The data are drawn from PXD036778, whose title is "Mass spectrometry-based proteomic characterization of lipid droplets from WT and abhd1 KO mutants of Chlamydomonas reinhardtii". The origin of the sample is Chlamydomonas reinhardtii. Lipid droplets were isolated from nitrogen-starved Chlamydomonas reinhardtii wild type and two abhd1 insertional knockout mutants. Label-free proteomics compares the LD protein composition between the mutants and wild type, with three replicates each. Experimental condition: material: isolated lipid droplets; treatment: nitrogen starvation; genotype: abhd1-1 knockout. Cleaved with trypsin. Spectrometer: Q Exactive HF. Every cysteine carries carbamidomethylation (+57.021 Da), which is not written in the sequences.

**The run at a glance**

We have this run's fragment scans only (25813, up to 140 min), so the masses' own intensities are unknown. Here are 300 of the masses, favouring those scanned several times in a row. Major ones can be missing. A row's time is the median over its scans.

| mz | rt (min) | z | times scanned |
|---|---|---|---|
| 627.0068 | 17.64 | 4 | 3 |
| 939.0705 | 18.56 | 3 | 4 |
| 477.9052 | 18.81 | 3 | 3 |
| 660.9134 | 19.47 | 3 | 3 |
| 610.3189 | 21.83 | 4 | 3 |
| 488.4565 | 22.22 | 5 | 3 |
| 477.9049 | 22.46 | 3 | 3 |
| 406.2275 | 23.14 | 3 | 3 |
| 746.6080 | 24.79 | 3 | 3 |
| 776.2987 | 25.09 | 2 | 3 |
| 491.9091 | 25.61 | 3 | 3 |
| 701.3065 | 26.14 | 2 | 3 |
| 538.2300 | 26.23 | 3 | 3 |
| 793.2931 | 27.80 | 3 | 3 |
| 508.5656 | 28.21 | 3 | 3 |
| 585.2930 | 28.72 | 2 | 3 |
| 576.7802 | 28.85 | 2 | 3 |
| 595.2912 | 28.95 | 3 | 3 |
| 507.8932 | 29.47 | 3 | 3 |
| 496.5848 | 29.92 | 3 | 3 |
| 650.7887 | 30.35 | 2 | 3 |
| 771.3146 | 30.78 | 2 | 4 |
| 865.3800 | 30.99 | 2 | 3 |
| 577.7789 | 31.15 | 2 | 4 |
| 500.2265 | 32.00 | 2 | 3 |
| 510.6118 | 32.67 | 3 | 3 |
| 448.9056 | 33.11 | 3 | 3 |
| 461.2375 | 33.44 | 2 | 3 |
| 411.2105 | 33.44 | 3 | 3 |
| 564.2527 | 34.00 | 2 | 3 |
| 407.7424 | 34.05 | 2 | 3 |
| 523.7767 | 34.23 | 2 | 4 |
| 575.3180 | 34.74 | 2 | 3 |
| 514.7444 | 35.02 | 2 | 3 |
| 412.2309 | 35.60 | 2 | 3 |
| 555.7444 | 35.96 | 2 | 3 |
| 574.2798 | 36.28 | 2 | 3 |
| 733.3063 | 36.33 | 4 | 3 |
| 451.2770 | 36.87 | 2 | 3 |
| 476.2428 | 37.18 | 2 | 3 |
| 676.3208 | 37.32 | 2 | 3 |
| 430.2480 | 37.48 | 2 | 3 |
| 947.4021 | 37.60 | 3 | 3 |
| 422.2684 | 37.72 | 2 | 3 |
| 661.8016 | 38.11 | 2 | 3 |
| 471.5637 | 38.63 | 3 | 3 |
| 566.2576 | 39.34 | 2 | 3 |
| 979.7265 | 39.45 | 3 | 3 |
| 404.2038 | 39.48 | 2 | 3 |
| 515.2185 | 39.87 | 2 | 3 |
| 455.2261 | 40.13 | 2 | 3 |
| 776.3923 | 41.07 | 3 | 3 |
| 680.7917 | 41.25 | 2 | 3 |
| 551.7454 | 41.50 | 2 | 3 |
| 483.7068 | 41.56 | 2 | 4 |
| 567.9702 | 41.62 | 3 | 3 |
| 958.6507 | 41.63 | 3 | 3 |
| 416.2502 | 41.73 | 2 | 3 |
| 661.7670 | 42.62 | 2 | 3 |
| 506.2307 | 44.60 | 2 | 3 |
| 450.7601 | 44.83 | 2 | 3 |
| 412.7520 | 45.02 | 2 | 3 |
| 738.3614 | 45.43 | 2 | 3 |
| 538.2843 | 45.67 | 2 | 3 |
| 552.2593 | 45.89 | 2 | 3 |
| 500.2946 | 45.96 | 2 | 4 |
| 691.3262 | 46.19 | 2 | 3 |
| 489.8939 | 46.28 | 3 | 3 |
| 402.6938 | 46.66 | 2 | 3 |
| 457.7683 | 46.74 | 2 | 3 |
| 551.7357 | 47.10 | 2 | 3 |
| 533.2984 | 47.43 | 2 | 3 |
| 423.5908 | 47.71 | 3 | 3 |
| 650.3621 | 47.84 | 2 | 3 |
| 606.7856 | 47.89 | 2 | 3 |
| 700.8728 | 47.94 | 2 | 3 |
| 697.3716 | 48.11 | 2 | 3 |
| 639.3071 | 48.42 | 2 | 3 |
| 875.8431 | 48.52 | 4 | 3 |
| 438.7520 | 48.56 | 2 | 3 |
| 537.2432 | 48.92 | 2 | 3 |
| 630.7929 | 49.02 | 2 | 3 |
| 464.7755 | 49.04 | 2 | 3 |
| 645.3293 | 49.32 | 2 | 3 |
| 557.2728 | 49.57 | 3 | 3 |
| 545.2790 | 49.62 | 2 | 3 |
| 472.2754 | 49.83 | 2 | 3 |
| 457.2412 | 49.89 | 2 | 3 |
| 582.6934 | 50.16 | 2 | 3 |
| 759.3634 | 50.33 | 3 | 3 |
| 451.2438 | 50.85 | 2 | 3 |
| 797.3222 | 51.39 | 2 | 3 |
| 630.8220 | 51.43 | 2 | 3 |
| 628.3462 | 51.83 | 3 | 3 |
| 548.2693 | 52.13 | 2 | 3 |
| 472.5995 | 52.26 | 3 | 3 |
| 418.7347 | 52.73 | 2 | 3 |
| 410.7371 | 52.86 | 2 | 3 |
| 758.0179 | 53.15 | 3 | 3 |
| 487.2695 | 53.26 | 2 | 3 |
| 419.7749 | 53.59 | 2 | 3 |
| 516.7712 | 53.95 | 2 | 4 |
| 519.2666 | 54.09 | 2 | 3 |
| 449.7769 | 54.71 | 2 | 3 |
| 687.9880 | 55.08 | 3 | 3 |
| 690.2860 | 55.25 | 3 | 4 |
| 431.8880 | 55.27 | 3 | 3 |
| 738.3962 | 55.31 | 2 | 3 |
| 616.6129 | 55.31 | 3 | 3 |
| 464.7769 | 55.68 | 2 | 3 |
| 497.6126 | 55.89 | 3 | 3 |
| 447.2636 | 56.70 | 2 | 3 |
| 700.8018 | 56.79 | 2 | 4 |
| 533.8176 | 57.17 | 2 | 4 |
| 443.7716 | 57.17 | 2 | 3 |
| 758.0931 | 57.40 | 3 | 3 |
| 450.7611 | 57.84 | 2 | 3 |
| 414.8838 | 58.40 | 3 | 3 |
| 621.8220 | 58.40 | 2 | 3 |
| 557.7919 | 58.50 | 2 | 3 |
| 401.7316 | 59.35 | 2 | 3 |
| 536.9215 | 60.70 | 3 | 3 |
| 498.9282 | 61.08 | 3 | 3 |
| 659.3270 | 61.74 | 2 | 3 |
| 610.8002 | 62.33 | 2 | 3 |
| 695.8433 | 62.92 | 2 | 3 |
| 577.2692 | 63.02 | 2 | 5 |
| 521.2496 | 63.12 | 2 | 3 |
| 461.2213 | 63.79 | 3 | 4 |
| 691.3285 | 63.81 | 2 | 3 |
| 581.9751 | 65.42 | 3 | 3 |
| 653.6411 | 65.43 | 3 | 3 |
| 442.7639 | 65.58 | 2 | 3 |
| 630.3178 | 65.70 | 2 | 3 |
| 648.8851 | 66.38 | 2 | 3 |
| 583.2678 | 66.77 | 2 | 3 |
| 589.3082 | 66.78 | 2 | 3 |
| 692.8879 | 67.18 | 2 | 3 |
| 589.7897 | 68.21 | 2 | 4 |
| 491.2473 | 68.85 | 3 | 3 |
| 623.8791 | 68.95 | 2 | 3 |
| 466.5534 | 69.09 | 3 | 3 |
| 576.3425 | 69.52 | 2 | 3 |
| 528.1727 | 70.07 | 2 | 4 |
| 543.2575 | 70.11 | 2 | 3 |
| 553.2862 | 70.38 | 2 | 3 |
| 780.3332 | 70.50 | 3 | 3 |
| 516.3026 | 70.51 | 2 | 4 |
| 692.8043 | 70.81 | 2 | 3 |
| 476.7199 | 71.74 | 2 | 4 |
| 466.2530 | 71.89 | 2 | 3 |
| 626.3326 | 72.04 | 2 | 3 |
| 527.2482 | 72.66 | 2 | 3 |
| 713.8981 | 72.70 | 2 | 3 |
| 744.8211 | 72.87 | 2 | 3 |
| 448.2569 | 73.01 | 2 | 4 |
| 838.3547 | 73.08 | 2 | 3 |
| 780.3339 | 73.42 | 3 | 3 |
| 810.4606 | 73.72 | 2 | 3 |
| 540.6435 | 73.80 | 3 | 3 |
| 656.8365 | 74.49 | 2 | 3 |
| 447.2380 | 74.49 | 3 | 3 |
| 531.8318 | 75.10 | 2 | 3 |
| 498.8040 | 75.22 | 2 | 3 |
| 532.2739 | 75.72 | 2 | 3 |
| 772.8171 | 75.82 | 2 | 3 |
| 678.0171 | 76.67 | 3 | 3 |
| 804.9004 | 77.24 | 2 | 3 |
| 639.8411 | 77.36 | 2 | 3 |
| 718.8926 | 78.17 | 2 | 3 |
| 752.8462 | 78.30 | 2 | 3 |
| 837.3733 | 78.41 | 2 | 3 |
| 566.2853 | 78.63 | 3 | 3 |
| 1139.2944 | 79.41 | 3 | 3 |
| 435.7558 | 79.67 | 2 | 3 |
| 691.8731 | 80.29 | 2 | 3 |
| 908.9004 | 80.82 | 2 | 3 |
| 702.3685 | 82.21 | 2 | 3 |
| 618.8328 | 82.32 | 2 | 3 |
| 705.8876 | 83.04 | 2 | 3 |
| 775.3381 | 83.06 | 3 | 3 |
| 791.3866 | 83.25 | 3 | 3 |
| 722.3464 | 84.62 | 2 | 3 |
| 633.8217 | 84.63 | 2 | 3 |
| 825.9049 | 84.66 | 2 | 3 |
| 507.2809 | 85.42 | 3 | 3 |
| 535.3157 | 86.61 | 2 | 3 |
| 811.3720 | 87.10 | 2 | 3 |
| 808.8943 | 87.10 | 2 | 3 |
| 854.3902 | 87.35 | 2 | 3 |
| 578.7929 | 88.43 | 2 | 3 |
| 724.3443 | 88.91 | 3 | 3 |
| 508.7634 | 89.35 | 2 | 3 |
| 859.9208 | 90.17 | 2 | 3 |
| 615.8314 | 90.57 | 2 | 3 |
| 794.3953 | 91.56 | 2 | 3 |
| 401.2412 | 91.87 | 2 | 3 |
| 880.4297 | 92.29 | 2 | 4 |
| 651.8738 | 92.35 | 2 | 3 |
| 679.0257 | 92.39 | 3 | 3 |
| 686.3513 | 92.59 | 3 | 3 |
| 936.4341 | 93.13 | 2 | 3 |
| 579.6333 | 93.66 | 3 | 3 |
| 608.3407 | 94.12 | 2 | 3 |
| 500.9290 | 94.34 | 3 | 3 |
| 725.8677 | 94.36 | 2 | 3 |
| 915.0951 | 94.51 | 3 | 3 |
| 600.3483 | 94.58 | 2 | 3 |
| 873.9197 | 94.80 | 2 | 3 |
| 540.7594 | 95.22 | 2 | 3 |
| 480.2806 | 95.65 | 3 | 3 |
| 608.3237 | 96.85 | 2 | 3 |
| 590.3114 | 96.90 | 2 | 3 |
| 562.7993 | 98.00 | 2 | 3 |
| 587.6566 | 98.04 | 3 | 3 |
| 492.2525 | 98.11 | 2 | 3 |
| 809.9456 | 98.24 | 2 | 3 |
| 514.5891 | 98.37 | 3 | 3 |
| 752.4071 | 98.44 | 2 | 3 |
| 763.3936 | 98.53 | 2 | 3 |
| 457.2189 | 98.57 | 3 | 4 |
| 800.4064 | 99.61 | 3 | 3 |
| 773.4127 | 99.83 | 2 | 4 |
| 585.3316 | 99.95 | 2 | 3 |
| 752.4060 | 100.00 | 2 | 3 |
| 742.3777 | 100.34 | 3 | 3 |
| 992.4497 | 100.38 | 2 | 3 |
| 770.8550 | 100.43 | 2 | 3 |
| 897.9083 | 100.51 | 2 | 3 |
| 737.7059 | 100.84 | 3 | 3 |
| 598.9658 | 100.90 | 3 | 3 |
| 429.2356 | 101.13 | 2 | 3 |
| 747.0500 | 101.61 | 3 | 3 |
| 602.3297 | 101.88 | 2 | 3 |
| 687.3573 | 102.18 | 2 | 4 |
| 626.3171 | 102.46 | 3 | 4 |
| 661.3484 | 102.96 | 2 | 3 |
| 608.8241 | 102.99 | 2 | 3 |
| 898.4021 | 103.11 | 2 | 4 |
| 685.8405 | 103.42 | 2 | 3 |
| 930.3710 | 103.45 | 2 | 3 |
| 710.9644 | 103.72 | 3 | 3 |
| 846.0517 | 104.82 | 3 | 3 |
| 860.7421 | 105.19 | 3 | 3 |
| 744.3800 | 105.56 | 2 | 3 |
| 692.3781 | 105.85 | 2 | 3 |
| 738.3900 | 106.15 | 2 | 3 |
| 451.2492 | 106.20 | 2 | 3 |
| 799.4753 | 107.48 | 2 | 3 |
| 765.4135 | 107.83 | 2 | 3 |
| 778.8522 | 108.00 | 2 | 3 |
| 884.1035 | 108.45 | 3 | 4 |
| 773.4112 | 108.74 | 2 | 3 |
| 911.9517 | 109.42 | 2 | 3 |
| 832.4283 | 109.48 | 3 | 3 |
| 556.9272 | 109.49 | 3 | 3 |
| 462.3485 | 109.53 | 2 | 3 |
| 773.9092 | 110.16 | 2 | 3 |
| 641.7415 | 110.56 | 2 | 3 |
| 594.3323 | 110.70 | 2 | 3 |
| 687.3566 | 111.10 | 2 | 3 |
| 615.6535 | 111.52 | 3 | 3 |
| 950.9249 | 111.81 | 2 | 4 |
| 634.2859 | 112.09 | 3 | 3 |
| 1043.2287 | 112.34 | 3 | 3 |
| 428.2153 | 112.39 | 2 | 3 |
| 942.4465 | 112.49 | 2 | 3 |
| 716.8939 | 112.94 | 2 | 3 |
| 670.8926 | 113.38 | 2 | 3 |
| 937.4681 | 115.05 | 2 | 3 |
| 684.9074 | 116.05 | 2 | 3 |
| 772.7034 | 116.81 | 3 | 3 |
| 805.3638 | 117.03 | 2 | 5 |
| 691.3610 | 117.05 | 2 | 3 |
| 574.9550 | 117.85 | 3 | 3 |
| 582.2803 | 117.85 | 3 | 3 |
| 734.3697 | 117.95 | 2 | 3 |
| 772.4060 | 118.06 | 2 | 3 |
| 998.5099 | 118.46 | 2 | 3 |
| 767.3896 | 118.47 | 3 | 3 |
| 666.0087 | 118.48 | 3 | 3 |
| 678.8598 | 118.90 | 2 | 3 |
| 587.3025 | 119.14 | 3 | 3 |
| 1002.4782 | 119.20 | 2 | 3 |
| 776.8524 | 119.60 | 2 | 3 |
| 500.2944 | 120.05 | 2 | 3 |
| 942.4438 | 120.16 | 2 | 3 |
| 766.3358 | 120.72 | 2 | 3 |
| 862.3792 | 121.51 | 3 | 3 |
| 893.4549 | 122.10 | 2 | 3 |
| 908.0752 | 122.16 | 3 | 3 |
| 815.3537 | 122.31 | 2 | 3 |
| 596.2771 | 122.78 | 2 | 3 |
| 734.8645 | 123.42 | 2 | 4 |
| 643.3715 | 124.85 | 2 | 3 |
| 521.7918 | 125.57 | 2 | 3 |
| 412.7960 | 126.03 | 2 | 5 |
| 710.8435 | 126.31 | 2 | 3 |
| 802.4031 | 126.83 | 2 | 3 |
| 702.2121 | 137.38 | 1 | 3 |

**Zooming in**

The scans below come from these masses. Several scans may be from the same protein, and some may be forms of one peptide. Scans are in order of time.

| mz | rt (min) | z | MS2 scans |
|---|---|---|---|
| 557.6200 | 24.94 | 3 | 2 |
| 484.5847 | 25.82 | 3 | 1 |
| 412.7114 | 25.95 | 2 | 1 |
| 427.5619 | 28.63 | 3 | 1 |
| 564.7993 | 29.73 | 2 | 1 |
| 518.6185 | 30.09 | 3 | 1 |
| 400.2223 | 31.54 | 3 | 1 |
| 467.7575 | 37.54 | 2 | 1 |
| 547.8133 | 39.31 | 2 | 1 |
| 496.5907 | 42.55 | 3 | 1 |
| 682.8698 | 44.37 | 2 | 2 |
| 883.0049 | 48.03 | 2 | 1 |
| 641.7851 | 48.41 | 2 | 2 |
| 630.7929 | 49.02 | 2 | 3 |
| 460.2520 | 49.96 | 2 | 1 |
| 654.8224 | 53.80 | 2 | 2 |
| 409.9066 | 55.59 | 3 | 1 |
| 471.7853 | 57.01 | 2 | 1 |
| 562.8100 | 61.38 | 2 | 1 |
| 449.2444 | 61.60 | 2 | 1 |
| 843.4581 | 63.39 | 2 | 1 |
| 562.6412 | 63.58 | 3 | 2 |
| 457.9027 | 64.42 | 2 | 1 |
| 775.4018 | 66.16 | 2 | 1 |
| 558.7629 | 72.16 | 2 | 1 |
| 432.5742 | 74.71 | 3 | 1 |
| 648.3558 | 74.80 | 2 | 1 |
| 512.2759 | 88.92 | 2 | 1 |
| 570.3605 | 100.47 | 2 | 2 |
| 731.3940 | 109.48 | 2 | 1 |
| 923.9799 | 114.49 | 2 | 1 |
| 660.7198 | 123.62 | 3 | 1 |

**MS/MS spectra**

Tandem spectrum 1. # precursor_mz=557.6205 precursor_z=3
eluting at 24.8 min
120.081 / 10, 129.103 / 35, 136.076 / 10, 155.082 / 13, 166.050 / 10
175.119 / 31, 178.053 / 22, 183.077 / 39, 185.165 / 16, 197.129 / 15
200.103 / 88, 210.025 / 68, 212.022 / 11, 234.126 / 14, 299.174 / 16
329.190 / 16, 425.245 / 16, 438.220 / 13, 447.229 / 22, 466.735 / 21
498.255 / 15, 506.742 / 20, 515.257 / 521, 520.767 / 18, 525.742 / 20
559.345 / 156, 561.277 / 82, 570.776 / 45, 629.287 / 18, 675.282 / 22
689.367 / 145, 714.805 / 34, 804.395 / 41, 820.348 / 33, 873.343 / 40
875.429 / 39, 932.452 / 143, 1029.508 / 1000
Explained peaks: 175.119 = y1 +R | 447.229 = y4 +SAN | 561.277 = y5 +N | 689.367 = y6 +K | 804.395 = y7 +D | 875.429 = y8 +A | 438.220 = y8^2 | 932.452 = y9 +G | 466.735 = y9^2 | 1029.508 = y10 +P | 515.257 = y10^2 | 200.103 = b2 +AQ | 299.174 = b3 +V | 506.742 = y10-NH3^2 | 570.776 = y11-H2O^2 | 183.077 = b2-NH3 | 155.082 = internal-PG
Best candidate: AQVLTEPGADKNSANR
Confidence: 0.99

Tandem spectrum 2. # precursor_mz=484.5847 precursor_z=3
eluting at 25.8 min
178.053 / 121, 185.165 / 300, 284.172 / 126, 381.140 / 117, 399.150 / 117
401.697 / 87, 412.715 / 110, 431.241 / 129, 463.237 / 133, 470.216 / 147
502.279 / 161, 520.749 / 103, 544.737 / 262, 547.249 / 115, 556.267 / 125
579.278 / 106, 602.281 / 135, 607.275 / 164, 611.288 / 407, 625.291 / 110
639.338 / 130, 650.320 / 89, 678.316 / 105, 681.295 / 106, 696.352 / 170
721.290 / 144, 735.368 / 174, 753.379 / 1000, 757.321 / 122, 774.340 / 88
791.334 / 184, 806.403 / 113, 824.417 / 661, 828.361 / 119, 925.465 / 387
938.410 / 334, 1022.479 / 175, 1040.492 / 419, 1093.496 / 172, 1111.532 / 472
Explained peaks: 284.172 = y2 +HK | 431.241 = y3 +F | 502.279 = y4 +A | 639.338 = y5 +H | 696.352 = y6 +G | 753.379 = y7 +G | 824.417 = y8 +A | 412.715 = y8^2 | 925.465 = y9 +T | 463.237 = y9^2 | 1040.492 = y10 +D | 520.749 = y10^2 | 1111.532 = y11 +A | 556.267 = y11^2 | 1022.479 = y10-H2O | 611.288 = y12-H2O^2 | 185.165 = a2
Best candidate: VLQADTAGGHAFHK
Confidence: 0.99

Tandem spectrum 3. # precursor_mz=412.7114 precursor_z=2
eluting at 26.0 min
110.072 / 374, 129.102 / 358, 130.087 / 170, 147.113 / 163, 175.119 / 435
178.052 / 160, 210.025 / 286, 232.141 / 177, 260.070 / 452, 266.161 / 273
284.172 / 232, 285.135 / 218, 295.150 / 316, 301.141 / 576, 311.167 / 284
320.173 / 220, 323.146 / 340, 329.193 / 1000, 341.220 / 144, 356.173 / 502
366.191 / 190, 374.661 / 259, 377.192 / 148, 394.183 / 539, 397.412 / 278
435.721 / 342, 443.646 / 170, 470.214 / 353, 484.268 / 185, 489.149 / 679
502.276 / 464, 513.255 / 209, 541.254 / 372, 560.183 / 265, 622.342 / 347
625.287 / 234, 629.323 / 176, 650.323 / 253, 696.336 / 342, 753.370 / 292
Compared with scan 2, this peptide measures about 627.32 Da lighter. Shared peaks include scan 2's y2, y4 and y7.
Explained peaks: 147.113 = y1 +K | 284.172 = y2 +H | 502.276 = y4 +AF | 320.173 = y5^2 +H | 753.370 = y7 +GG | 377.192 = y7^2 | 323.146 = b4 | 394.183 = b5 +A | 541.254 = b6 +F | 129.102 = y1-H2O | 130.087 = y1-NH3 | 266.161 = y2-H2O | 484.268 = y4-H2O | 295.150 = a4 | 366.191 = a5 | 513.255 = a6 | 356.173 = internal-HAF | 110.072 = Imm-H
Best candidate: AGGHAFHK
Confidence: 0.99

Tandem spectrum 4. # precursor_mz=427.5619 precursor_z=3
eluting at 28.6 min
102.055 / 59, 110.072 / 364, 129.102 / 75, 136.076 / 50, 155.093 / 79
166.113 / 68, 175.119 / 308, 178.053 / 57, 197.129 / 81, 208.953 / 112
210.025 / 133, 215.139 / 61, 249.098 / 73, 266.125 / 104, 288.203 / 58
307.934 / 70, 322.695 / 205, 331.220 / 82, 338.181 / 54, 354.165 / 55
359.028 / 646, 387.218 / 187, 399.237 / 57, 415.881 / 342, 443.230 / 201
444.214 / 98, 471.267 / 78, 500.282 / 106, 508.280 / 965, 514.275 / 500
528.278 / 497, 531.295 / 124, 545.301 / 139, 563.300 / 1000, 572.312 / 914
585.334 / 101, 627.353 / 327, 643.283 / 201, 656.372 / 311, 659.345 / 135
Explained peaks: 175.119 = y1 +R | 331.220 = y2 +R | 166.113 = y2^2 | 531.295 = y4 +AE | 322.695 = y5^2 +L | 387.218 = y6^2 +E | 508.280 = y8^2 +LE | 572.312 = y9^2 +Q | 266.125 = b2 +HQ | 514.275 = y4-NH3 | 627.353 = y5-NH3 | 563.300 = y9-H2O^2 | 249.098 = b2-NH3 | 102.055 = Imm-E | 110.072 = Imm-H
Best candidate: HQLEELAERR
Confidence: 0.99

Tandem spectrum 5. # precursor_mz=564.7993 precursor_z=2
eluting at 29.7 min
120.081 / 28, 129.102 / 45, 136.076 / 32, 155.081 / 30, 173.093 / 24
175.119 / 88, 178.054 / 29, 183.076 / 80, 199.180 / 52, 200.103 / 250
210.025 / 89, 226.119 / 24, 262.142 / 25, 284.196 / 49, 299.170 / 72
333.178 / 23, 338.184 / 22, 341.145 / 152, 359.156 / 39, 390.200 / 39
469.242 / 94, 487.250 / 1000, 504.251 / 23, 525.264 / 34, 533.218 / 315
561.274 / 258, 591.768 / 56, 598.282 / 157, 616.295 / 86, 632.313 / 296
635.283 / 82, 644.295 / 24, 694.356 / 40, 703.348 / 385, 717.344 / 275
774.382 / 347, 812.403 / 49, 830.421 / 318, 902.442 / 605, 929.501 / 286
Compared with scan 1, this peptide measures about 542.26 Da lighter. Recurring here: that scan's b2 and b3. Moved by the same mass: that scan's y7 to 262.142 (y2 here), y8 to 333.178 (y3 here), y9 to 390.200 (y4 here), y10 to 487.250 (y5 here).
Explained peaks: 262.142 = y2 +DK | 333.178 = y3 +A | 390.200 = y4 +G | 487.250 = y5 +P | 616.295 = y6 +E | 717.344 = y7 +T | 830.421 = y8 +L | 929.501 = y9 +V | 200.103 = b2 +AQ | 299.170 = b3 +V | 129.102 = y1-H2O | 469.242 = y5-H2O | 598.282 = y6-H2O | 812.403 = y8-H2O | 183.076 = b2-NH3 | 155.081 = internal-PG | 226.119 = internal-PGA | 341.145 = internal-PGAD
Best candidate: AQVLTEPGADK
Confidence: 0.99

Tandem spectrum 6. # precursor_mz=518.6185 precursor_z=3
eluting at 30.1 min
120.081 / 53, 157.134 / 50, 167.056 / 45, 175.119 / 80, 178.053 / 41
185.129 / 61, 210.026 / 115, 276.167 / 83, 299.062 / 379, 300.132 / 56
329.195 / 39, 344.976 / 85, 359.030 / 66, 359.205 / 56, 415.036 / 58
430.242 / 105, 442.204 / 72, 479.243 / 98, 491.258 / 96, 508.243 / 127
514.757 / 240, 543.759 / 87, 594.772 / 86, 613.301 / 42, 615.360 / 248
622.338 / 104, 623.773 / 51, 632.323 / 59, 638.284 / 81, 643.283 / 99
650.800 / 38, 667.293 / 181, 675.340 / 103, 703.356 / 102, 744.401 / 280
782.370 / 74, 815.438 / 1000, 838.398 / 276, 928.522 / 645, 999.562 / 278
Explained peaks: 175.119 = y1 +R | 359.205 = y3 +PS | 430.242 = y4 +A | 615.360 = y6 +GK | 744.401 = y7 +E | 815.438 = y8 +A | 928.522 = y9 +I | 999.562 = y10 +A | 185.129 = b2 +IA | 157.134 = a2 | 300.132 = internal-ANN
Best candidate: IAAANNAIAEGKAPSR
Confidence: 0.99

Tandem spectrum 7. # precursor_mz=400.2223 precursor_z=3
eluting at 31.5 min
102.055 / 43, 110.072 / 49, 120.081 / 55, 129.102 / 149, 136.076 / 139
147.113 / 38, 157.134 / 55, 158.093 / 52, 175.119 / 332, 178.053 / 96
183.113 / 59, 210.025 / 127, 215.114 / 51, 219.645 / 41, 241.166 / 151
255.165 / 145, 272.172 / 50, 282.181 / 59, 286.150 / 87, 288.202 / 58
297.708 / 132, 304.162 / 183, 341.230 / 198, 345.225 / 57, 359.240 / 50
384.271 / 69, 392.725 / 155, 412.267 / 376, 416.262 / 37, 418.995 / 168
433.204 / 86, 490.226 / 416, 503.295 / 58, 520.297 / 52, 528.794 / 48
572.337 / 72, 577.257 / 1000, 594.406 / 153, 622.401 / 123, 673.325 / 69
Explained peaks: 175.119 = y1 +R | 304.162 = y2 +E | 433.204 = y3 +E | 490.226 = y4 +G | 577.257 = y5 +S | 341.230 = b3 +ALR | 412.267 = b4 +A | 255.165 = b5^2 +P | 622.401 = b6 +L | 158.093 = y1-NH3 | 286.150 = y2-H2O | 157.134 = a2 | 384.271 = a4 | 594.406 = a6 | 282.181 = internal-APL | 102.055 = Imm-E
Best candidate: ALRAPLSGEER
Confidence: 0.99

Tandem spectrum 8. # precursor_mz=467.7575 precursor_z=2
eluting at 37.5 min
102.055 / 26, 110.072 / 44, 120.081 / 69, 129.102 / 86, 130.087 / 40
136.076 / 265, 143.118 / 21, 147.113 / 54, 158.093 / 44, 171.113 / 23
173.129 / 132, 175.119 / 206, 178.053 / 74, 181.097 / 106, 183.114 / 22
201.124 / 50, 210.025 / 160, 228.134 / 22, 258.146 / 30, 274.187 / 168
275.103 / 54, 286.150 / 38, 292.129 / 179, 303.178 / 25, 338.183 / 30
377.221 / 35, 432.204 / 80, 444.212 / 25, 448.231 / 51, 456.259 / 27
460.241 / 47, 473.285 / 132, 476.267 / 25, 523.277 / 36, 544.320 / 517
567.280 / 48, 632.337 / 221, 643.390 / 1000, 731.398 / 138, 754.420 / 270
Explained peaks: 175.119 = y1 +R | 303.178 = y2 +Q | 473.285 = y4 +GL | 544.320 = y5 +A | 643.390 = y6 +V | 292.129 = b2 +YQ | 632.337 = b6 | 158.093 = y1-NH3 | 286.150 = y2-NH3 | 456.259 = y4-NH3 | 754.420 = y7-NH3 | 275.103 = b2-NH3 | 143.118 = internal-VA-CO | 171.113 = internal-VA | 228.134 = internal-QV | 136.076 = Imm-Y
Best candidate: YQVAGLQR
Confidence: 0.99

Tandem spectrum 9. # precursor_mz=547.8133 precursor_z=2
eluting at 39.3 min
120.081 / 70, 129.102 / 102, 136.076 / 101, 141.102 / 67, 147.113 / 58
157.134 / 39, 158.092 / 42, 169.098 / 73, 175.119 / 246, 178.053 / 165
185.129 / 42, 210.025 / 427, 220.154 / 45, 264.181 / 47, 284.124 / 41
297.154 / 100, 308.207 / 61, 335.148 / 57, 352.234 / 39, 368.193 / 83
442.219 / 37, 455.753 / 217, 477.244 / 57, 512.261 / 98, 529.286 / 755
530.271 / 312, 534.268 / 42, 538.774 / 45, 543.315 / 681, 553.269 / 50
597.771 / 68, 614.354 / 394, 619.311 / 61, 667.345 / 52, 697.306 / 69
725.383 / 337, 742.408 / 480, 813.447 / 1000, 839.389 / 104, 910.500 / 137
Explained peaks: 147.113 = y1 +K | 543.315 = y5 | 614.354 = y6 +A | 742.408 = y7 +Q | 813.447 = y8 +A | 910.500 = y9 +P | 455.753 = y9^2 | 185.129 = b2 +LA | 129.102 = y1-H2O | 725.383 = y7-NH3 | 157.134 = a2 | 141.102 = internal-AP-CO | 169.098 = internal-AP | 284.124 = internal-PEG | 297.154 = internal-PAQ | 368.193 = internal-APAQ
Best candidate: LAPAQAPEGLK
Confidence: 0.99

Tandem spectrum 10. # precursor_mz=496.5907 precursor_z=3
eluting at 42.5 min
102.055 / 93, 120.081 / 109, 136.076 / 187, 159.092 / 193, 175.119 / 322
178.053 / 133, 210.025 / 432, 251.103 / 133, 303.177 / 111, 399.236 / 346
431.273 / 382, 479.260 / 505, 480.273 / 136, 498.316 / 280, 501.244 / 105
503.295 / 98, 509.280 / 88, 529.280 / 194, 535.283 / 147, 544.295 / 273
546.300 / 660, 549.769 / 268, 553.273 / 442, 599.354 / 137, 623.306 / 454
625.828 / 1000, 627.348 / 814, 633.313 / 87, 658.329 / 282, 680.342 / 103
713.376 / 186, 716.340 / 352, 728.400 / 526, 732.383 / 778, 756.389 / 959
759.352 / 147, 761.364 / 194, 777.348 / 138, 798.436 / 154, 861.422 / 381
Explained peaks: 175.119 = y1 +R | 303.177 = y2 +Q | 431.273 = y3 +K | 546.300 = y4 +D | 732.383 = y5 +W | 861.422 = y6 +E | 399.236 = b3 +RLE | 627.348 = b5 +VE | 756.389 = b6 +E | 599.354 = a5 | 102.055 = Imm-E | 159.092 = Imm-W
Best candidate: RLEVEEWDKQR
Confidence: 0.99

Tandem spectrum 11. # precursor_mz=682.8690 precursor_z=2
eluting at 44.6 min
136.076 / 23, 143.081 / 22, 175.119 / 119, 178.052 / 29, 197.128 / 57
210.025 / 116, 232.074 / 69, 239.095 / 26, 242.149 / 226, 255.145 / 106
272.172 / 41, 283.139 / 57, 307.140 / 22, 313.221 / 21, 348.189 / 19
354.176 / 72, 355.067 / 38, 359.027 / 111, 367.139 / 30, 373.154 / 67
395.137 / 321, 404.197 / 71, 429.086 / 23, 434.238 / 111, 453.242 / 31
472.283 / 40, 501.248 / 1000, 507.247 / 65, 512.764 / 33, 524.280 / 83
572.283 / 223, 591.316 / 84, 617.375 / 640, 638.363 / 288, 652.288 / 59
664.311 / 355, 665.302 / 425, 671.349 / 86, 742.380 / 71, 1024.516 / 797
Explained peaks: 307.140 = y2 +CK | 404.197 = y3 +P | 501.248 = y4 +P | 572.283 = y5 +A | 671.349 = y6 +V | 742.380 = y7 +A | 1024.516 = y10 +PGQ | 512.764 = y10^2 | 143.081 = b2 +AA | 242.149 = b3 +V | 197.128 = internal-VP | 283.139 = internal-PGQ | 354.176 = internal-PGQA | 453.242 = internal-PGQAV | 524.280 = internal-PGQAVA
Best candidate: AAVVPGQAVAPPCK
Confidence: 0.99

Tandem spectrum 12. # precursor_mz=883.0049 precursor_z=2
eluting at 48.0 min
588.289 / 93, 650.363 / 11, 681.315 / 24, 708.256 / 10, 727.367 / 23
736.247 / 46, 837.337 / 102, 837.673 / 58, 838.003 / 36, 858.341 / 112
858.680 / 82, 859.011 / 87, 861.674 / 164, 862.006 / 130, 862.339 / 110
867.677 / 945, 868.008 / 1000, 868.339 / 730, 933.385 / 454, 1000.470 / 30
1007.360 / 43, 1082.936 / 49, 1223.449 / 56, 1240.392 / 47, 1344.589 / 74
Explained peaks: no ion series assigned
Best candidate: no reliable match

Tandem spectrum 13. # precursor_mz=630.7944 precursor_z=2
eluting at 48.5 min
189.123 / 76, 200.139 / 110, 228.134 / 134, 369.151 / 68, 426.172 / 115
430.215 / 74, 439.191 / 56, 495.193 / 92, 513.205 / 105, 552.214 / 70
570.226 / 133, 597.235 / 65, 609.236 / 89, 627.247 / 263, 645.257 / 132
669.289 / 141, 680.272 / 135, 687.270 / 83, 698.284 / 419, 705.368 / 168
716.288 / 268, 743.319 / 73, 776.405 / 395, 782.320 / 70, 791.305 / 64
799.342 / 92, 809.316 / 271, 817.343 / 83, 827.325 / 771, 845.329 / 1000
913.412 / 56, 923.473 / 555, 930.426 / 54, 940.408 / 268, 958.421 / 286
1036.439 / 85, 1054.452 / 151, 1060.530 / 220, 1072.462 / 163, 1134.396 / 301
Explained peaks: 189.123 = y2 +LG | 645.257 = b10 | 716.288 = b11 +A | 845.329 = b12 +E | 958.421 = b13 +I | 1072.462 = b14 +N | 369.151 = b6-H2O | 426.172 = b7-H2O | 513.205 = b8-H2O | 570.226 = b9-H2O | 627.247 = b10-H2O | 698.284 = b11-H2O | 827.325 = b12-H2O | 940.408 = b13-H2O | 1054.452 = b14-H2O | 817.343 = a12 | 930.426 = a13 | 200.139 = internal-IN-CO | 228.134 = internal-IN
Best candidate: TGGGGGGSGGAEINLG
Confidence: 0.90

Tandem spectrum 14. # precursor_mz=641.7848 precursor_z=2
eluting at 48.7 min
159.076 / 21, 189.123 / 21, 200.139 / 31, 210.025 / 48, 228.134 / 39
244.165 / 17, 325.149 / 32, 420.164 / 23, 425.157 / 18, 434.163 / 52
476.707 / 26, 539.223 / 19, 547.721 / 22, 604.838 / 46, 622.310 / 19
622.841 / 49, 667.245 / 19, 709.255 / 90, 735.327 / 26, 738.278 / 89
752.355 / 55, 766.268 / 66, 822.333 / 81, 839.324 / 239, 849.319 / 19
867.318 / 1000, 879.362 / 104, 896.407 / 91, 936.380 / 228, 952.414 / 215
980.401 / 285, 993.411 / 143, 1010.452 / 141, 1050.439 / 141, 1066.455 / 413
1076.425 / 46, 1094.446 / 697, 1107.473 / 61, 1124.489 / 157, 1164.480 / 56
Explained peaks: no ion series assigned
Best candidate: unidentified

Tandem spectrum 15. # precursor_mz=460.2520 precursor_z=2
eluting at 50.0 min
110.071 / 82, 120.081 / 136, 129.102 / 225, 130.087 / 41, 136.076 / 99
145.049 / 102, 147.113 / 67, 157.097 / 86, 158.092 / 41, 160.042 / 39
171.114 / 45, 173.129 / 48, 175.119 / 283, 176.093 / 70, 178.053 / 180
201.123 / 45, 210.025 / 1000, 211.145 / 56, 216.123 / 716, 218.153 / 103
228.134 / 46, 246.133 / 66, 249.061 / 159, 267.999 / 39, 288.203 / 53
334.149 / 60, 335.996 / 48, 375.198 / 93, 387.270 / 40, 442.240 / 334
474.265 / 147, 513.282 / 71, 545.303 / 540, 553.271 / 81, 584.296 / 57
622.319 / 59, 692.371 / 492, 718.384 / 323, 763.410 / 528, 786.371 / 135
Explained peaks: 175.119 = y1 +R | 474.265 = y4 +VAE | 692.371 = y6 +FA | 763.410 = y7 +A | 157.097 = b2 +GV | 228.134 = b3 +A | 375.198 = b4 +F | 545.303 = b6 +AV | 158.092 = y1-NH3 | 129.102 = a2 | 120.081 = Imm-F
Best candidate: GVAFAVAER
Confidence: 0.99

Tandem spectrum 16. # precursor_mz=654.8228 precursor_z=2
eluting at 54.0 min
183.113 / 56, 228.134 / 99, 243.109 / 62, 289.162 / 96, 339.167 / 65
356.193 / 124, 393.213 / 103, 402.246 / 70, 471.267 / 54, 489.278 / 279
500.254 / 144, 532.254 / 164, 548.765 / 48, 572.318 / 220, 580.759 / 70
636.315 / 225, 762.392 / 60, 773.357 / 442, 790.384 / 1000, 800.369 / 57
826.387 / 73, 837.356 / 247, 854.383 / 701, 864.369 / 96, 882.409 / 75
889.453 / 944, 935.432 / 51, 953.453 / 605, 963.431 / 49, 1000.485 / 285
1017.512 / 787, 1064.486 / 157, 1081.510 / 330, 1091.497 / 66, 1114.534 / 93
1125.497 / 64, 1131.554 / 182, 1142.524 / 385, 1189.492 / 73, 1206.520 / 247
Explained peaks: 289.162 = y2 +NR | 402.246 = y3 +I | 489.278 = y4 +S | 636.315 = y5 +M[Oxidation] | 854.383 = y6 +W[Dioxidation] | 953.453 = y7 +V | 1081.510 = y8 +Q | 228.134 = b2 +LN | 356.193 = b3 +Q | 471.267 = y4-H2O | 572.318 = y5-CH4SO | 790.384 = y6-CH4SO | 837.356 = y6-NH3 | 889.453 = y7-CH4SO | 935.432 = y7-H2O | 1017.512 = y8-CH4SO | 1064.486 = y8-NH3 | 532.254 = y8-H2O^2 | 1131.554 = y9-CH4SO | 339.167 = b3-NH3
Best candidate: LNQVW[Dioxidation]M[Oxidation]SINR
Confidence: 0.90

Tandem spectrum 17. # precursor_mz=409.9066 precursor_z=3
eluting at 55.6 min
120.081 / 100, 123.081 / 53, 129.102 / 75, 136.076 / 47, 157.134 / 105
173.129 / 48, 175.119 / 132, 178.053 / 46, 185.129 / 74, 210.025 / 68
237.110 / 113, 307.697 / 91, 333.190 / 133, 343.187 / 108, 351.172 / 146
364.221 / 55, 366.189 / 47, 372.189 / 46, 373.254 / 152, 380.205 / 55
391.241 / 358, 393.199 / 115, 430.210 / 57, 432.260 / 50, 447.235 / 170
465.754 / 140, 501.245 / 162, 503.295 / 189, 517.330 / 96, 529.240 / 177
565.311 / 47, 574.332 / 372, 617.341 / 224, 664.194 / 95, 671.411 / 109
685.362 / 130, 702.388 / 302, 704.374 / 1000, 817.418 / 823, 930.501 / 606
Explained peaks: 175.119 = y1 +R | 432.260 = y3 +KE | 503.295 = y4 +A | 574.332 = y5 +A | 702.388 = y6 +Q | 817.418 = y7 +D | 930.501 = y8 +L | 465.754 = y8^2 | 185.129 = b2 +LA | 685.362 = y6-NH3 | 343.187 = y6-NH3^2 | 157.134 = a2
Best candidate: LAILDQAAKER
Confidence: 0.99

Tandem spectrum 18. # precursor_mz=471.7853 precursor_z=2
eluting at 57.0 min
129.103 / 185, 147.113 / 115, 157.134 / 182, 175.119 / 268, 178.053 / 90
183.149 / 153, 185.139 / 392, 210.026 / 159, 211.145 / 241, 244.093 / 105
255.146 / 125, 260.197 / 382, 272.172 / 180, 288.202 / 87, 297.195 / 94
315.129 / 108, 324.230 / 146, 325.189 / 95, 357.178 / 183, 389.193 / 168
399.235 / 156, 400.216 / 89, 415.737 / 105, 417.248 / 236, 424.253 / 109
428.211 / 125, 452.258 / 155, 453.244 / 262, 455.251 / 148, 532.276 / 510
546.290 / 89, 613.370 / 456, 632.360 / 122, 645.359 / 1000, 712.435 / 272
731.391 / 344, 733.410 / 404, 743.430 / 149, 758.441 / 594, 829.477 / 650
Against scan 17, this peptide measures about 285.14 Da lighter. Shifted by that mass: that scan's y3 to 147.113 (y1 here), y6 to 417.248 (y4 here), y7 to 532.276 (y5 here), y8 to 645.359 (y6 here).
Explained peaks: 147.113 = y1 +K | 417.248 = y4 +QAA | 532.276 = y5 +D | 645.359 = y6 +L | 758.441 = y7 +I | 829.477 = y8 +A | 129.103 = y1-H2O | 399.235 = y4-H2O | 400.216 = y4-NH3 | 157.134 = a2 | 315.129 = internal-DQA | 357.178 = internal-LDQ
Best candidate: LAILDQAAK
Confidence: 0.99

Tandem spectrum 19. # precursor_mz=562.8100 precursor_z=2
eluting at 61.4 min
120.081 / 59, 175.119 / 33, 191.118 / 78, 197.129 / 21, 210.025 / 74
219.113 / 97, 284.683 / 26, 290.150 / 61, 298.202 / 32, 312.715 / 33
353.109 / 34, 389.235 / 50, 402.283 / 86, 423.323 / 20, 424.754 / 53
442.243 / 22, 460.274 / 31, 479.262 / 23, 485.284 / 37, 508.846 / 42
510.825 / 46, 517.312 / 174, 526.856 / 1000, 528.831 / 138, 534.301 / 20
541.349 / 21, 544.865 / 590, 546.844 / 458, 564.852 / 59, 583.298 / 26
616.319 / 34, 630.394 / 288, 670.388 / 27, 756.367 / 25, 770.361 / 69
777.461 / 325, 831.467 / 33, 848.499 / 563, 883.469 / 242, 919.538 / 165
Explained peaks: 479.262 = y5 | 616.319 = y6 +H | 883.469 = y9 +PGL | 442.243 = y9^2 | 120.081 = Imm-F
Best candidate: QLPGLHFAGGK
Confidence: 0.90

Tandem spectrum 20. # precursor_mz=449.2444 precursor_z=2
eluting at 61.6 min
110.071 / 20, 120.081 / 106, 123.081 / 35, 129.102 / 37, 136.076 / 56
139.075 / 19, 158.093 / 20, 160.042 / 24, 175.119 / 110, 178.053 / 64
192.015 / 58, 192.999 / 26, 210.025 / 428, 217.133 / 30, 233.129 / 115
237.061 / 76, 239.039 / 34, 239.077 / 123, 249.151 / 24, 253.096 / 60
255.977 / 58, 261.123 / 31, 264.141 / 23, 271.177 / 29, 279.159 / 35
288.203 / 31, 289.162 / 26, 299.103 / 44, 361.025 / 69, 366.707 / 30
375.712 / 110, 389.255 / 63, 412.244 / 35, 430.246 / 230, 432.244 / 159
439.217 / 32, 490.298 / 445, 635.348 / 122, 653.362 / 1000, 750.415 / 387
Explained peaks: 175.119 = y1 +R | 288.203 = y2 +L | 389.255 = y3 +T | 490.298 = y4 +T | 653.362 = y5 +Y | 750.415 = y6 +P | 375.712 = y6^2 | 158.093 = y1-NH3 | 271.177 = y2-NH3 | 635.348 = y5-H2O | 366.707 = y6-H2O^2 | 217.133 = a2 | 233.129 = internal-PY-CO | 261.123 = internal-PY | 120.081 = Imm-F | 136.076 = Imm-Y
Best candidate: FPYTTLR
Confidence: 0.99

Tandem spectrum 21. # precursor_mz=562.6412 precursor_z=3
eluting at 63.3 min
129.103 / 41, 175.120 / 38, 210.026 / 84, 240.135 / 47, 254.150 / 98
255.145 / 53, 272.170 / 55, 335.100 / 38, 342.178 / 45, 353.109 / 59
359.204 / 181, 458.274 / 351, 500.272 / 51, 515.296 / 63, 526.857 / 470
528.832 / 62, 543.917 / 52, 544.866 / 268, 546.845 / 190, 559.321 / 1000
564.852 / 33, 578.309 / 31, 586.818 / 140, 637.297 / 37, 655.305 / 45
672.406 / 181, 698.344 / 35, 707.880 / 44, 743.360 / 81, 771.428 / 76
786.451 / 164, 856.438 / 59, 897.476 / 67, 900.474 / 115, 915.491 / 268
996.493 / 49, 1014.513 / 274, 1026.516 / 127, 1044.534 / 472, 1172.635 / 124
Explained peaks: 175.120 = y1 +R | 272.170 = y2 +P | 359.204 = y3 +S | 458.274 = y4 +V | 559.321 = y5 +T | 672.406 = y6 +I | 786.451 = y7 +N | 915.491 = y8 +E | 1044.534 = y9 +E | 1172.635 = y10 +K | 586.818 = y10^2 | 771.428 = b7 | 900.474 = b8 +E | 1014.513 = b9 +N | 707.880 = b13^2 | 255.145 = y2-NH3 | 342.178 = y3-NH3 | 897.476 = y8-H2O | 1026.516 = y9-H2O | 578.309 = y10-NH3^2 | 254.150 = b3-H2O | 996.493 = b9-H2O | 500.272 = internal-LEKE
Best candidate: GTLLEKEENITVSPR
Confidence: 0.99

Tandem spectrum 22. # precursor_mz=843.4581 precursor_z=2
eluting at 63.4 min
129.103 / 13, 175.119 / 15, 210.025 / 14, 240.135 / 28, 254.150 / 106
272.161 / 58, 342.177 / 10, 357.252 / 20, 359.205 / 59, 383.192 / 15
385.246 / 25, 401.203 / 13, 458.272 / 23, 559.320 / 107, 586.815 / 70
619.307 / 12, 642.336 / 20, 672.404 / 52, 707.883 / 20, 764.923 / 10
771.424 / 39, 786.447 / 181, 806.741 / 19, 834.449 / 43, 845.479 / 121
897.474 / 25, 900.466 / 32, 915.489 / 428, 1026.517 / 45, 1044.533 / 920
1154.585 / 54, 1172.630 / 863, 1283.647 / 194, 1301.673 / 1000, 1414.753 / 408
The same neutral mass as scan 21, in a different charge state and at about the same time. The peaks in common include scan 21's y4, y5, y6, y7, y8, y9, y10 and y10^2.
Explained peaks: 175.119 = y1 +R | 359.205 = y3 +SP | 458.272 = y4 +V | 559.320 = y5 +T | 672.404 = y6 +I | 786.447 = y7 +N | 915.489 = y8 +E | 1044.533 = y9 +E | 1172.630 = y10 +K | 586.815 = y10^2 | 1301.673 = y11 +E | 272.161 = b3 +GTL | 385.246 = b4 +L | 771.424 = b7 +EKE | 900.466 = b8 +E | 1414.753 = b13 | 707.883 = b13^2 | 342.177 = y3-NH3 | 897.474 = y8-H2O | 1026.517 = y9-H2O | 1283.647 = y11-H2O | 642.336 = y11-H2O^2 | 254.150 = b3-H2O | 357.252 = a4 | 834.449 = p-H2O^2
Best candidate: GTLLEKEENITVSPR
Confidence: 0.99

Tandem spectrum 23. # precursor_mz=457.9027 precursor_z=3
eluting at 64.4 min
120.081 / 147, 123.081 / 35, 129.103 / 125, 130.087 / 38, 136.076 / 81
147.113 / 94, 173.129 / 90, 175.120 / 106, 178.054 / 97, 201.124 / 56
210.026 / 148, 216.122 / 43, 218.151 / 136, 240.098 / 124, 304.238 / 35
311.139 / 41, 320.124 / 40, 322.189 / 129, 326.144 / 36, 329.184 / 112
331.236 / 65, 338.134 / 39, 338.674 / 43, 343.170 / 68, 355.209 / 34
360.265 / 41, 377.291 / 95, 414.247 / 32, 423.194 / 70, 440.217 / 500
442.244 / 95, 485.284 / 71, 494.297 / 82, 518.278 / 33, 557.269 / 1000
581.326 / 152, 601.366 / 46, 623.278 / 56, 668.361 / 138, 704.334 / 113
Explained peaks: 147.113 = y1 +K | 218.151 = y2 +A | 331.236 = y3 +L | 494.297 = y4 +Y | 581.326 = y5 +S | 668.361 = y6 +S | 442.244 = b4 | 557.269 = b5 +D | 704.334 = b6 +F | 129.103 = y1-H2O | 130.087 = y1-NH3 | 201.124 = y2-NH3 | 414.247 = a4 | 320.124 = internal-SSY-H2O | 338.134 = internal-SSY | 120.081 = Imm-F | 136.076 = Imm-Y
Best candidate: VRGEDFSSYLAK
Confidence: 0.99

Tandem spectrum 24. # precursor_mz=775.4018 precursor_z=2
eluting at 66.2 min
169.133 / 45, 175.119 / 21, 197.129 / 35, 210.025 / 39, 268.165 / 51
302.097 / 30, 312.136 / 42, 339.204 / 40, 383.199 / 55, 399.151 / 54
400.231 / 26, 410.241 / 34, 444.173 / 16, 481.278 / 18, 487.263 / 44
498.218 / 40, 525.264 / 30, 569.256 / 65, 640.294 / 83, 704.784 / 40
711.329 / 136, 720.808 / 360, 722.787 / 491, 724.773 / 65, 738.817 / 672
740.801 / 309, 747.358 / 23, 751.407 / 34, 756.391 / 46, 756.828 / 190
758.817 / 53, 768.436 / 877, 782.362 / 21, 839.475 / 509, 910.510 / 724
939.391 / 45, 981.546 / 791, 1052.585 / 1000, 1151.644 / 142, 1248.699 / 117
Explained peaks: 175.119 = y1 +R | 400.231 = y3 +PQ | 487.263 = y4 +S | 768.436 = y7 +PLA | 839.475 = y8 +A | 910.510 = y9 +A | 981.546 = y10 +A | 1052.585 = y11 +A | 1151.644 = y12 +V | 1248.699 = y13 +P | 302.097 = b3 +DAD | 399.151 = b4 +P | 498.218 = b5 +V | 569.256 = b6 +A | 640.294 = b7 +A | 711.329 = b8 +A | 782.362 = b9 +A | 383.199 = y3-NH3 | 751.407 = y7-NH3 | 169.133 = internal-PV-CO | 197.129 = internal-PV | 268.165 = internal-PVA | 339.204 = internal-PVAA | 410.241 = internal-PVAAA | 481.278 = internal-PVAAAA
Best candidate: DADPVAAAAPLASPQR
Confidence: 0.99

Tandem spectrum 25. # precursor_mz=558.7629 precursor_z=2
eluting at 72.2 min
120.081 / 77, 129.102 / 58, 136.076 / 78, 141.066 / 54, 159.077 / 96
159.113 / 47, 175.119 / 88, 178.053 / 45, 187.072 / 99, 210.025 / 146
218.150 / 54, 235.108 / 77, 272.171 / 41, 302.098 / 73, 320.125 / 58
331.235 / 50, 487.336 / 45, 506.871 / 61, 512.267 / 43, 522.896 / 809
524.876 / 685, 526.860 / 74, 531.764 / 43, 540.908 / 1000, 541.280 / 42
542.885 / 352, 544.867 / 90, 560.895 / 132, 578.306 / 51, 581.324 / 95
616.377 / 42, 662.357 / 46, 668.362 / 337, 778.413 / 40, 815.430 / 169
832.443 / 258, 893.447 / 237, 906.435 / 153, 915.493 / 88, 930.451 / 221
Relative to scan 23, the neutral mass is about 255.18 Da lighter. Recurring here: that scan's y2, y3, y5 and y6. Shifted by that mass: scan 23's b4 to 187.072 (b2 here), b5 to 302.098 (b3 here).
Explained peaks: 218.150 = y2 +AK | 331.235 = y3 +L | 581.324 = y5 +SY | 668.362 = y6 +S | 815.430 = y7 +F | 930.451 = y8 +D | 187.072 = b2 +GE | 302.098 = b3 +D | 129.102 = y1-H2O | 159.077 = a2 | 120.081 = Imm-F | 136.076 = Imm-Y
Best candidate: GEDFSSYLAK
Confidence: 0.99

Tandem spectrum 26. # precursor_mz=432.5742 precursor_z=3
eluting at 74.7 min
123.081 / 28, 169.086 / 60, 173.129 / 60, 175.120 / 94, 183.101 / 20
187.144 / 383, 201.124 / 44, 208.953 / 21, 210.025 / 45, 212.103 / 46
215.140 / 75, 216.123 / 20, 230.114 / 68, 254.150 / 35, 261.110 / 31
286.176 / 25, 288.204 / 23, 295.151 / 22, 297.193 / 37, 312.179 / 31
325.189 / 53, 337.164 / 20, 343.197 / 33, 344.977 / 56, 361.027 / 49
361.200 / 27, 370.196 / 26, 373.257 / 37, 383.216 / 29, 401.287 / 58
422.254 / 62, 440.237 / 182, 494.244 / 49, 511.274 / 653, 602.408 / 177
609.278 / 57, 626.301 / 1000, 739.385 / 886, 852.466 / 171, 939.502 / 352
Explained peaks: 175.120 = y1 +R | 312.179 = y2 +H | 383.216 = y3 +A | 440.237 = y4 +G | 511.274 = y5 +A | 626.301 = y6 +D | 739.385 = y7 +L | 370.196 = y7^2 | 852.466 = y8 +L | 939.502 = y9 +S | 361.200 = y11^3 +AA | 215.140 = b2 +TL | 286.176 = b3 +A | 295.151 = y2-NH3 | 494.244 = y5-NH3 | 609.278 = y6-NH3 | 187.144 = a2 | 173.129 = internal-SL-CO | 201.124 = internal-SL | 212.103 = internal-AAS-H2O | 230.114 = internal-AAS | 337.164 = internal-AGAH | 343.197 = internal-LAAS
Best candidate: TLAASLLDAGAHR
Confidence: 0.99

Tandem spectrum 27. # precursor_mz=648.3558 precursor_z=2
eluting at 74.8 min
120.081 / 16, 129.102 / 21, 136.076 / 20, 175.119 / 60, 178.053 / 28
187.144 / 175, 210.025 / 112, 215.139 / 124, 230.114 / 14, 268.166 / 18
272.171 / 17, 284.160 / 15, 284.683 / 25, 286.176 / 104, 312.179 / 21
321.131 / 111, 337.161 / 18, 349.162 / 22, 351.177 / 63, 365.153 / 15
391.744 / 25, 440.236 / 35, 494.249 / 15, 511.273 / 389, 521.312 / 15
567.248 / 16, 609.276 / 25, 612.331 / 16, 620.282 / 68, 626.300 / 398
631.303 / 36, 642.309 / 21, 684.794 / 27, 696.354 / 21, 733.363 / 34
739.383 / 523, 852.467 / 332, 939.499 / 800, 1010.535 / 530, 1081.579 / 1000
Same neutral mass as scan 26, at another charge and at about the same time. The peaks in common include scan 26's y1, y2, y4, y5, y6, y7, y8 and y9.
Explained peaks: 175.119 = y1 +R | 312.179 = y2 +H | 440.236 = y4 +GA | 511.273 = y5 +A | 626.300 = y6 +D | 739.383 = y7 +L | 852.467 = y8 +L | 939.499 = y9 +S | 1010.535 = y10 +A | 1081.579 = y11 +A | 215.139 = b2 +TL | 286.176 = b3 +A | 494.249 = y5-NH3 | 609.276 = y6-NH3 | 268.166 = b3-H2O | 187.144 = a2 | 230.114 = internal-AAS | 337.161 = internal-AGAH
Best candidate: TLAASLLDAGAHR
Confidence: 0.99

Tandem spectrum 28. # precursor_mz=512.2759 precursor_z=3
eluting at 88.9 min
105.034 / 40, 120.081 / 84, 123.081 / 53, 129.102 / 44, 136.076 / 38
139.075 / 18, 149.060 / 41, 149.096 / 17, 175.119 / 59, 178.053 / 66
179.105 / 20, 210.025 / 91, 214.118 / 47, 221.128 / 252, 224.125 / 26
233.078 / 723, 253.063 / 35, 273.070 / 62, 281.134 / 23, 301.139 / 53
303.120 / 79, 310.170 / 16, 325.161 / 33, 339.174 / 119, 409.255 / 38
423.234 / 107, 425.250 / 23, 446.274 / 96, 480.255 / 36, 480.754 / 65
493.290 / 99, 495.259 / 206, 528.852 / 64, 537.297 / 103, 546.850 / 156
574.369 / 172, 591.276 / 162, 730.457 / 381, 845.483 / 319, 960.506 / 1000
Explained peaks: 175.119 = y1 +R | 446.274 = y4 +AVT | 574.369 = y5 +K | 730.457 = y7 +GV | 845.483 = y8 +D | 960.506 = y9 +D | 480.754 = y9^2 | 537.297 = y10^2 +I | 221.128 = a2 | 214.118 = internal-GGV | 120.081 = Imm-F
Best candidate: TFGGVIDDGVKAVTR
Confidence: 0.90

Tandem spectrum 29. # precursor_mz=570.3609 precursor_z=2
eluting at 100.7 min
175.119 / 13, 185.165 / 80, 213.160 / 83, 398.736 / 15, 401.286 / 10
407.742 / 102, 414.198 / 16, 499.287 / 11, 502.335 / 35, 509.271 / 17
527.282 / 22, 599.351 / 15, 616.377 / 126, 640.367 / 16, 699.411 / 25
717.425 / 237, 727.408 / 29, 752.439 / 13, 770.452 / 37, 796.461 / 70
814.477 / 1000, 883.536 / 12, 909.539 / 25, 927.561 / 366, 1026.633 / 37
Explained peaks: 175.119 = y1 +R | 401.286 = y3 +LI | 502.335 = y4 +T | 616.377 = y5 +N | 717.425 = y6 +T | 814.477 = y7 +P | 407.742 = y7^2 | 927.561 = y8 +L | 1026.633 = y9 +V | 213.160 = b2 +LV | 599.351 = y5-NH3 | 699.411 = y6-H2O | 796.461 = y7-H2O | 398.736 = y7-H2O^2 | 185.165 = a2 | 414.198 = internal-PTNT | 527.282 = internal-PTNTL | 640.367 = internal-PTNTLI
Best candidate: LVLPTNTLIR
Confidence: 0.99

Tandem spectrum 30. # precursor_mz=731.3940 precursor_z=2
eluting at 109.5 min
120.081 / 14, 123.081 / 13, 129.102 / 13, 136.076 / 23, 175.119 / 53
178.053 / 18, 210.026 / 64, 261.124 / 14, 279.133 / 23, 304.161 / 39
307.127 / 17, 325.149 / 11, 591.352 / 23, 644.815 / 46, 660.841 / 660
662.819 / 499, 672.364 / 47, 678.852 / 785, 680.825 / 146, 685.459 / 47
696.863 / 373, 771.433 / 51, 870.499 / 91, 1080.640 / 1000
Explained peaks: 175.119 = y1 +R | 672.364 = y6 | 771.433 = y7 +V | 870.499 = y8 +V | 1080.640 = y10 +PI | 120.081 = Imm-F
Best candidate: SFM[Oxidation]PIVVEAISPR
Confidence: 0.55

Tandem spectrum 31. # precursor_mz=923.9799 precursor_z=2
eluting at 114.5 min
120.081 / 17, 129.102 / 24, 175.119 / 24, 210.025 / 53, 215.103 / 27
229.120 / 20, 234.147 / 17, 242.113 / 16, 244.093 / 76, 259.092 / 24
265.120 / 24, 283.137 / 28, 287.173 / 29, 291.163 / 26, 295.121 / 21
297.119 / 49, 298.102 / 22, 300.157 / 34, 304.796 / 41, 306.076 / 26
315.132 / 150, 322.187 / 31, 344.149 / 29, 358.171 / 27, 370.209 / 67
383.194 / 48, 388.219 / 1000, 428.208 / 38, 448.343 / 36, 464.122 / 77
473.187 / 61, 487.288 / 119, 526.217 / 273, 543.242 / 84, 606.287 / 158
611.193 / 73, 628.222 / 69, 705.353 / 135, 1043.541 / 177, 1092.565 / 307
Explained peaks: 234.147 = y2 +SK | 291.163 = y3 +G | 388.219 = y4 +P | 487.288 = y5 +V | 1092.565 = y11 | 244.093 = b2 +QD | 315.132 = b3 +A | 428.208 = b4 +I | 543.242 = b5 +D | 129.102 = y1-H2O | 370.209 = y4-H2O | 297.119 = b3-H2O | 298.102 = b3-NH3 | 526.217 = b5-NH3 | 229.120 = internal-ID | 242.113 = internal-PGS | 300.157 = internal-DAI
Best candidate: QDAIDLVSGAYQVVPGSK
Confidence: 0.99

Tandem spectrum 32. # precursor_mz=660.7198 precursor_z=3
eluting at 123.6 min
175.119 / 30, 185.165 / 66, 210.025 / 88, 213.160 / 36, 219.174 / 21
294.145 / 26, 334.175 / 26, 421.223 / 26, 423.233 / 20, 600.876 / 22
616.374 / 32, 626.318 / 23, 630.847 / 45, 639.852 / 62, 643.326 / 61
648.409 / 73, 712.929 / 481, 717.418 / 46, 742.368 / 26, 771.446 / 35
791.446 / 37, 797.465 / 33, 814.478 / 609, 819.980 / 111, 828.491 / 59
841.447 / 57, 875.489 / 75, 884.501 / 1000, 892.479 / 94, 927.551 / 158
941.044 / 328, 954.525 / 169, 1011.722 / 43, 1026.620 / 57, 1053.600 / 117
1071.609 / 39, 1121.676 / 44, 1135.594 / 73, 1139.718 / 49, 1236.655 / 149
Relative to scan 29, the neutral mass is about 840.43 Da heavier. Shared peaks include scan 29's y1, y5, y6, y7, y8 and y9. Moved by the same mass: that scan's b2 to 1053.600 (b9 here).
Explained peaks: 175.119 = y1 +R | 616.374 = y5 | 717.418 = y6 +T | 814.478 = y7 +P | 927.551 = y8 +L | 1026.620 = y9 +V | 1139.718 = y10 +L | 648.409 = y11^2 +R | 712.929 = y12^2 +E | 819.980 = y14^2 +VD | 884.501 = y15^2 +E | 941.044 = y16^2 +L | 213.160 = b2 +VL | 841.447 = b7 | 421.223 = b7^2 | 954.525 = b8 +L | 1053.600 = b9 +V | 797.465 = y7-NH3 | 875.489 = y15-H2O^2 | 185.165 = a2
Best candidate: VLEVDERLVLPTNTLIR
Confidence: 0.99

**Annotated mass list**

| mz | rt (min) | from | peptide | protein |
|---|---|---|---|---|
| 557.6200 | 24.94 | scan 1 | AQVLTEPGADKNSANR | SAC domain-containing protein (A0A2K3DDN4) |
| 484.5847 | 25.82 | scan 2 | VLQADTAGGHAFHK | Succinate dehydrogenase [ubiquinone] cytochrome b small subunit (A0A1Q2XCW7) |
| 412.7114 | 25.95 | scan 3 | AGGHAFHK | Succinate dehydrogenase [ubiquinone] cytochrome b small subunit (A0A1Q2XCW7) |
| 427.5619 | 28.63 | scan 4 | HQLEELAERR | Uncharacterized protein (A0A2K3DDJ6) |
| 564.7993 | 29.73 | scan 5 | AQVLTEPGADK | SAC domain-containing protein (A0A2K3DDN4) |
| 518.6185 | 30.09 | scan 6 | IAAANNAIAEGKAPSR | peptide-methionine (S)-S-oxide reductase (A0A2K3DI00) |
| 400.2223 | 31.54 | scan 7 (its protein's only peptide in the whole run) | ALRAPLSGEER | Uncharacterized protein (A0A2K3DKG2) (rests on one peptide) |
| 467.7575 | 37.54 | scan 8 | YQVAGLQR | Mitochondrial carrier protein (A0A2K3DZJ4) |
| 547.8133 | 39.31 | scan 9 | LAPAQAPEGLK | peptide-methionine (S)-S-oxide reductase (A0A2K3DI00) |
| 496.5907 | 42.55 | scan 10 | RLEVEEWDKQR | Uncharacterized protein (A0A2K3D4W3) |
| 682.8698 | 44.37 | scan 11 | AAVVPGQAVAPPCK | LhcI-5 |
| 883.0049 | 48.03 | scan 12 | unknown | - |
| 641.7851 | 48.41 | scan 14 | unknown | - |
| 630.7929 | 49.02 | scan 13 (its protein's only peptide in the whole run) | TGGGGGGSGGAEINLG | Uncharacterized protein (A0A2K3E3B1) (rests on one peptide) |
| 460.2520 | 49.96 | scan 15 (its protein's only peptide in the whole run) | GVAFAVAER | Tyrosine specific protein phosphatases domain-containing protein (A0A2K3E628) (rests on one peptide) |
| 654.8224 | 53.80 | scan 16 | LNQVW[Dioxidation]M[Oxidation]SINR | cox2b |
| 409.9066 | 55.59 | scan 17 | LAILDQAAKER | Optic atrophy 3 protein (A0A2K3DY22) |
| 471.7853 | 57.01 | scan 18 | LAILDQAAK | Optic atrophy 3 protein (A0A2K3DY22) |
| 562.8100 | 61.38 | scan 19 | QLPGLHFAGGK | SAC domain-containing protein (A0A2K3DDN4) |
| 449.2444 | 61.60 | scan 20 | FPYTTLR | SAC domain-containing protein (A0A2K3DDN4) |
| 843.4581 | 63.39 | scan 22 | GTLLEKEENITVSPR | PSAF |
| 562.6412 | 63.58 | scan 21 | GTLLEKEENITVSPR | PSAF |
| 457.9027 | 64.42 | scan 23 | VRGEDFSSYLAK | Uncharacterized protein (A0A2K3DDJ6) |
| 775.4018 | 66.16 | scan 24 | DADPVAAAAPLASPQR | SAC domain-containing protein (A0A2K3DDN4) |
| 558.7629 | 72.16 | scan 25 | GEDFSSYLAK | Uncharacterized protein (A0A2K3DDJ6) |
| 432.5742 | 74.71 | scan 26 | TLAASLLDAGAHR | SAC domain-containing protein (A0A2K3DDN4) |
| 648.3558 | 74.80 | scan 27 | TLAASLLDAGAHR | SAC domain-containing protein (A0A2K3DDN4) |
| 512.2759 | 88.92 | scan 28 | TFGGVIDDGVKAVTR | SAC domain-containing protein (A0A2K3DDN4) |
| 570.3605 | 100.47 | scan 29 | LVLPTNTLIR | cox2b |
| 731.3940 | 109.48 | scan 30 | SFM[Oxidation]PIVVEAISPR (uncertain) | cox2b, if the peptide is right |
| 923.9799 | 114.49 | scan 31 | QDAIDLVSGAYQVVPGSK | SAC domain-containing protein (A0A2K3DDN4) |
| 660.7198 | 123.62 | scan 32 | VLEVDERLVLPTNTLIR | cox2b |

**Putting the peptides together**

- Scans 1, 5, 19, 20, 24, 26, 27, 28 and 31: 8 peptides of SAC domain-containing protein (CHLRE_09g388750v5, A0A2K3DDN4). These scans cover residues 4-10, 101-116, 154-169, 179-191, 203-213, 483-497 and 509-526 of its 640 residues.
- Scans 2 and 3: 2 peptides of Succinate dehydrogenase [ubiquinone] cytochrome b small subunit (A0A1Q2XCW7). These scans cover residues 4-17 of its 121 residues.
- Scans 4, 23 and 25: 3 peptides of Uncharacterized protein (CHLRE_09g390604v5, A0A2K3DDJ6). These scans cover residues 136-145 and 192-203 of its 246 residues.
- Scans 6 and 9: 2 peptides of peptide-methionine (S)-S-oxide reductase (CHLRE_08g380300v5, A0A2K3DI00). These scans cover residues 17-27 and 137-152 of its 203 residues.
- Scans 16, 29 and 32: 3 peptides of cytochrome-c oxidase (cox2b, Q9AU02). These scans cover residues 59-75 and 103-112 of its 153 residues. Scan 30 may belong here too.
- Scans 17 and 18: 2 peptides of Optic atrophy 3 protein (CHLRE_03g186150v5, A0A2K3DY22). These scans cover residues 117-127 of its 179 residues.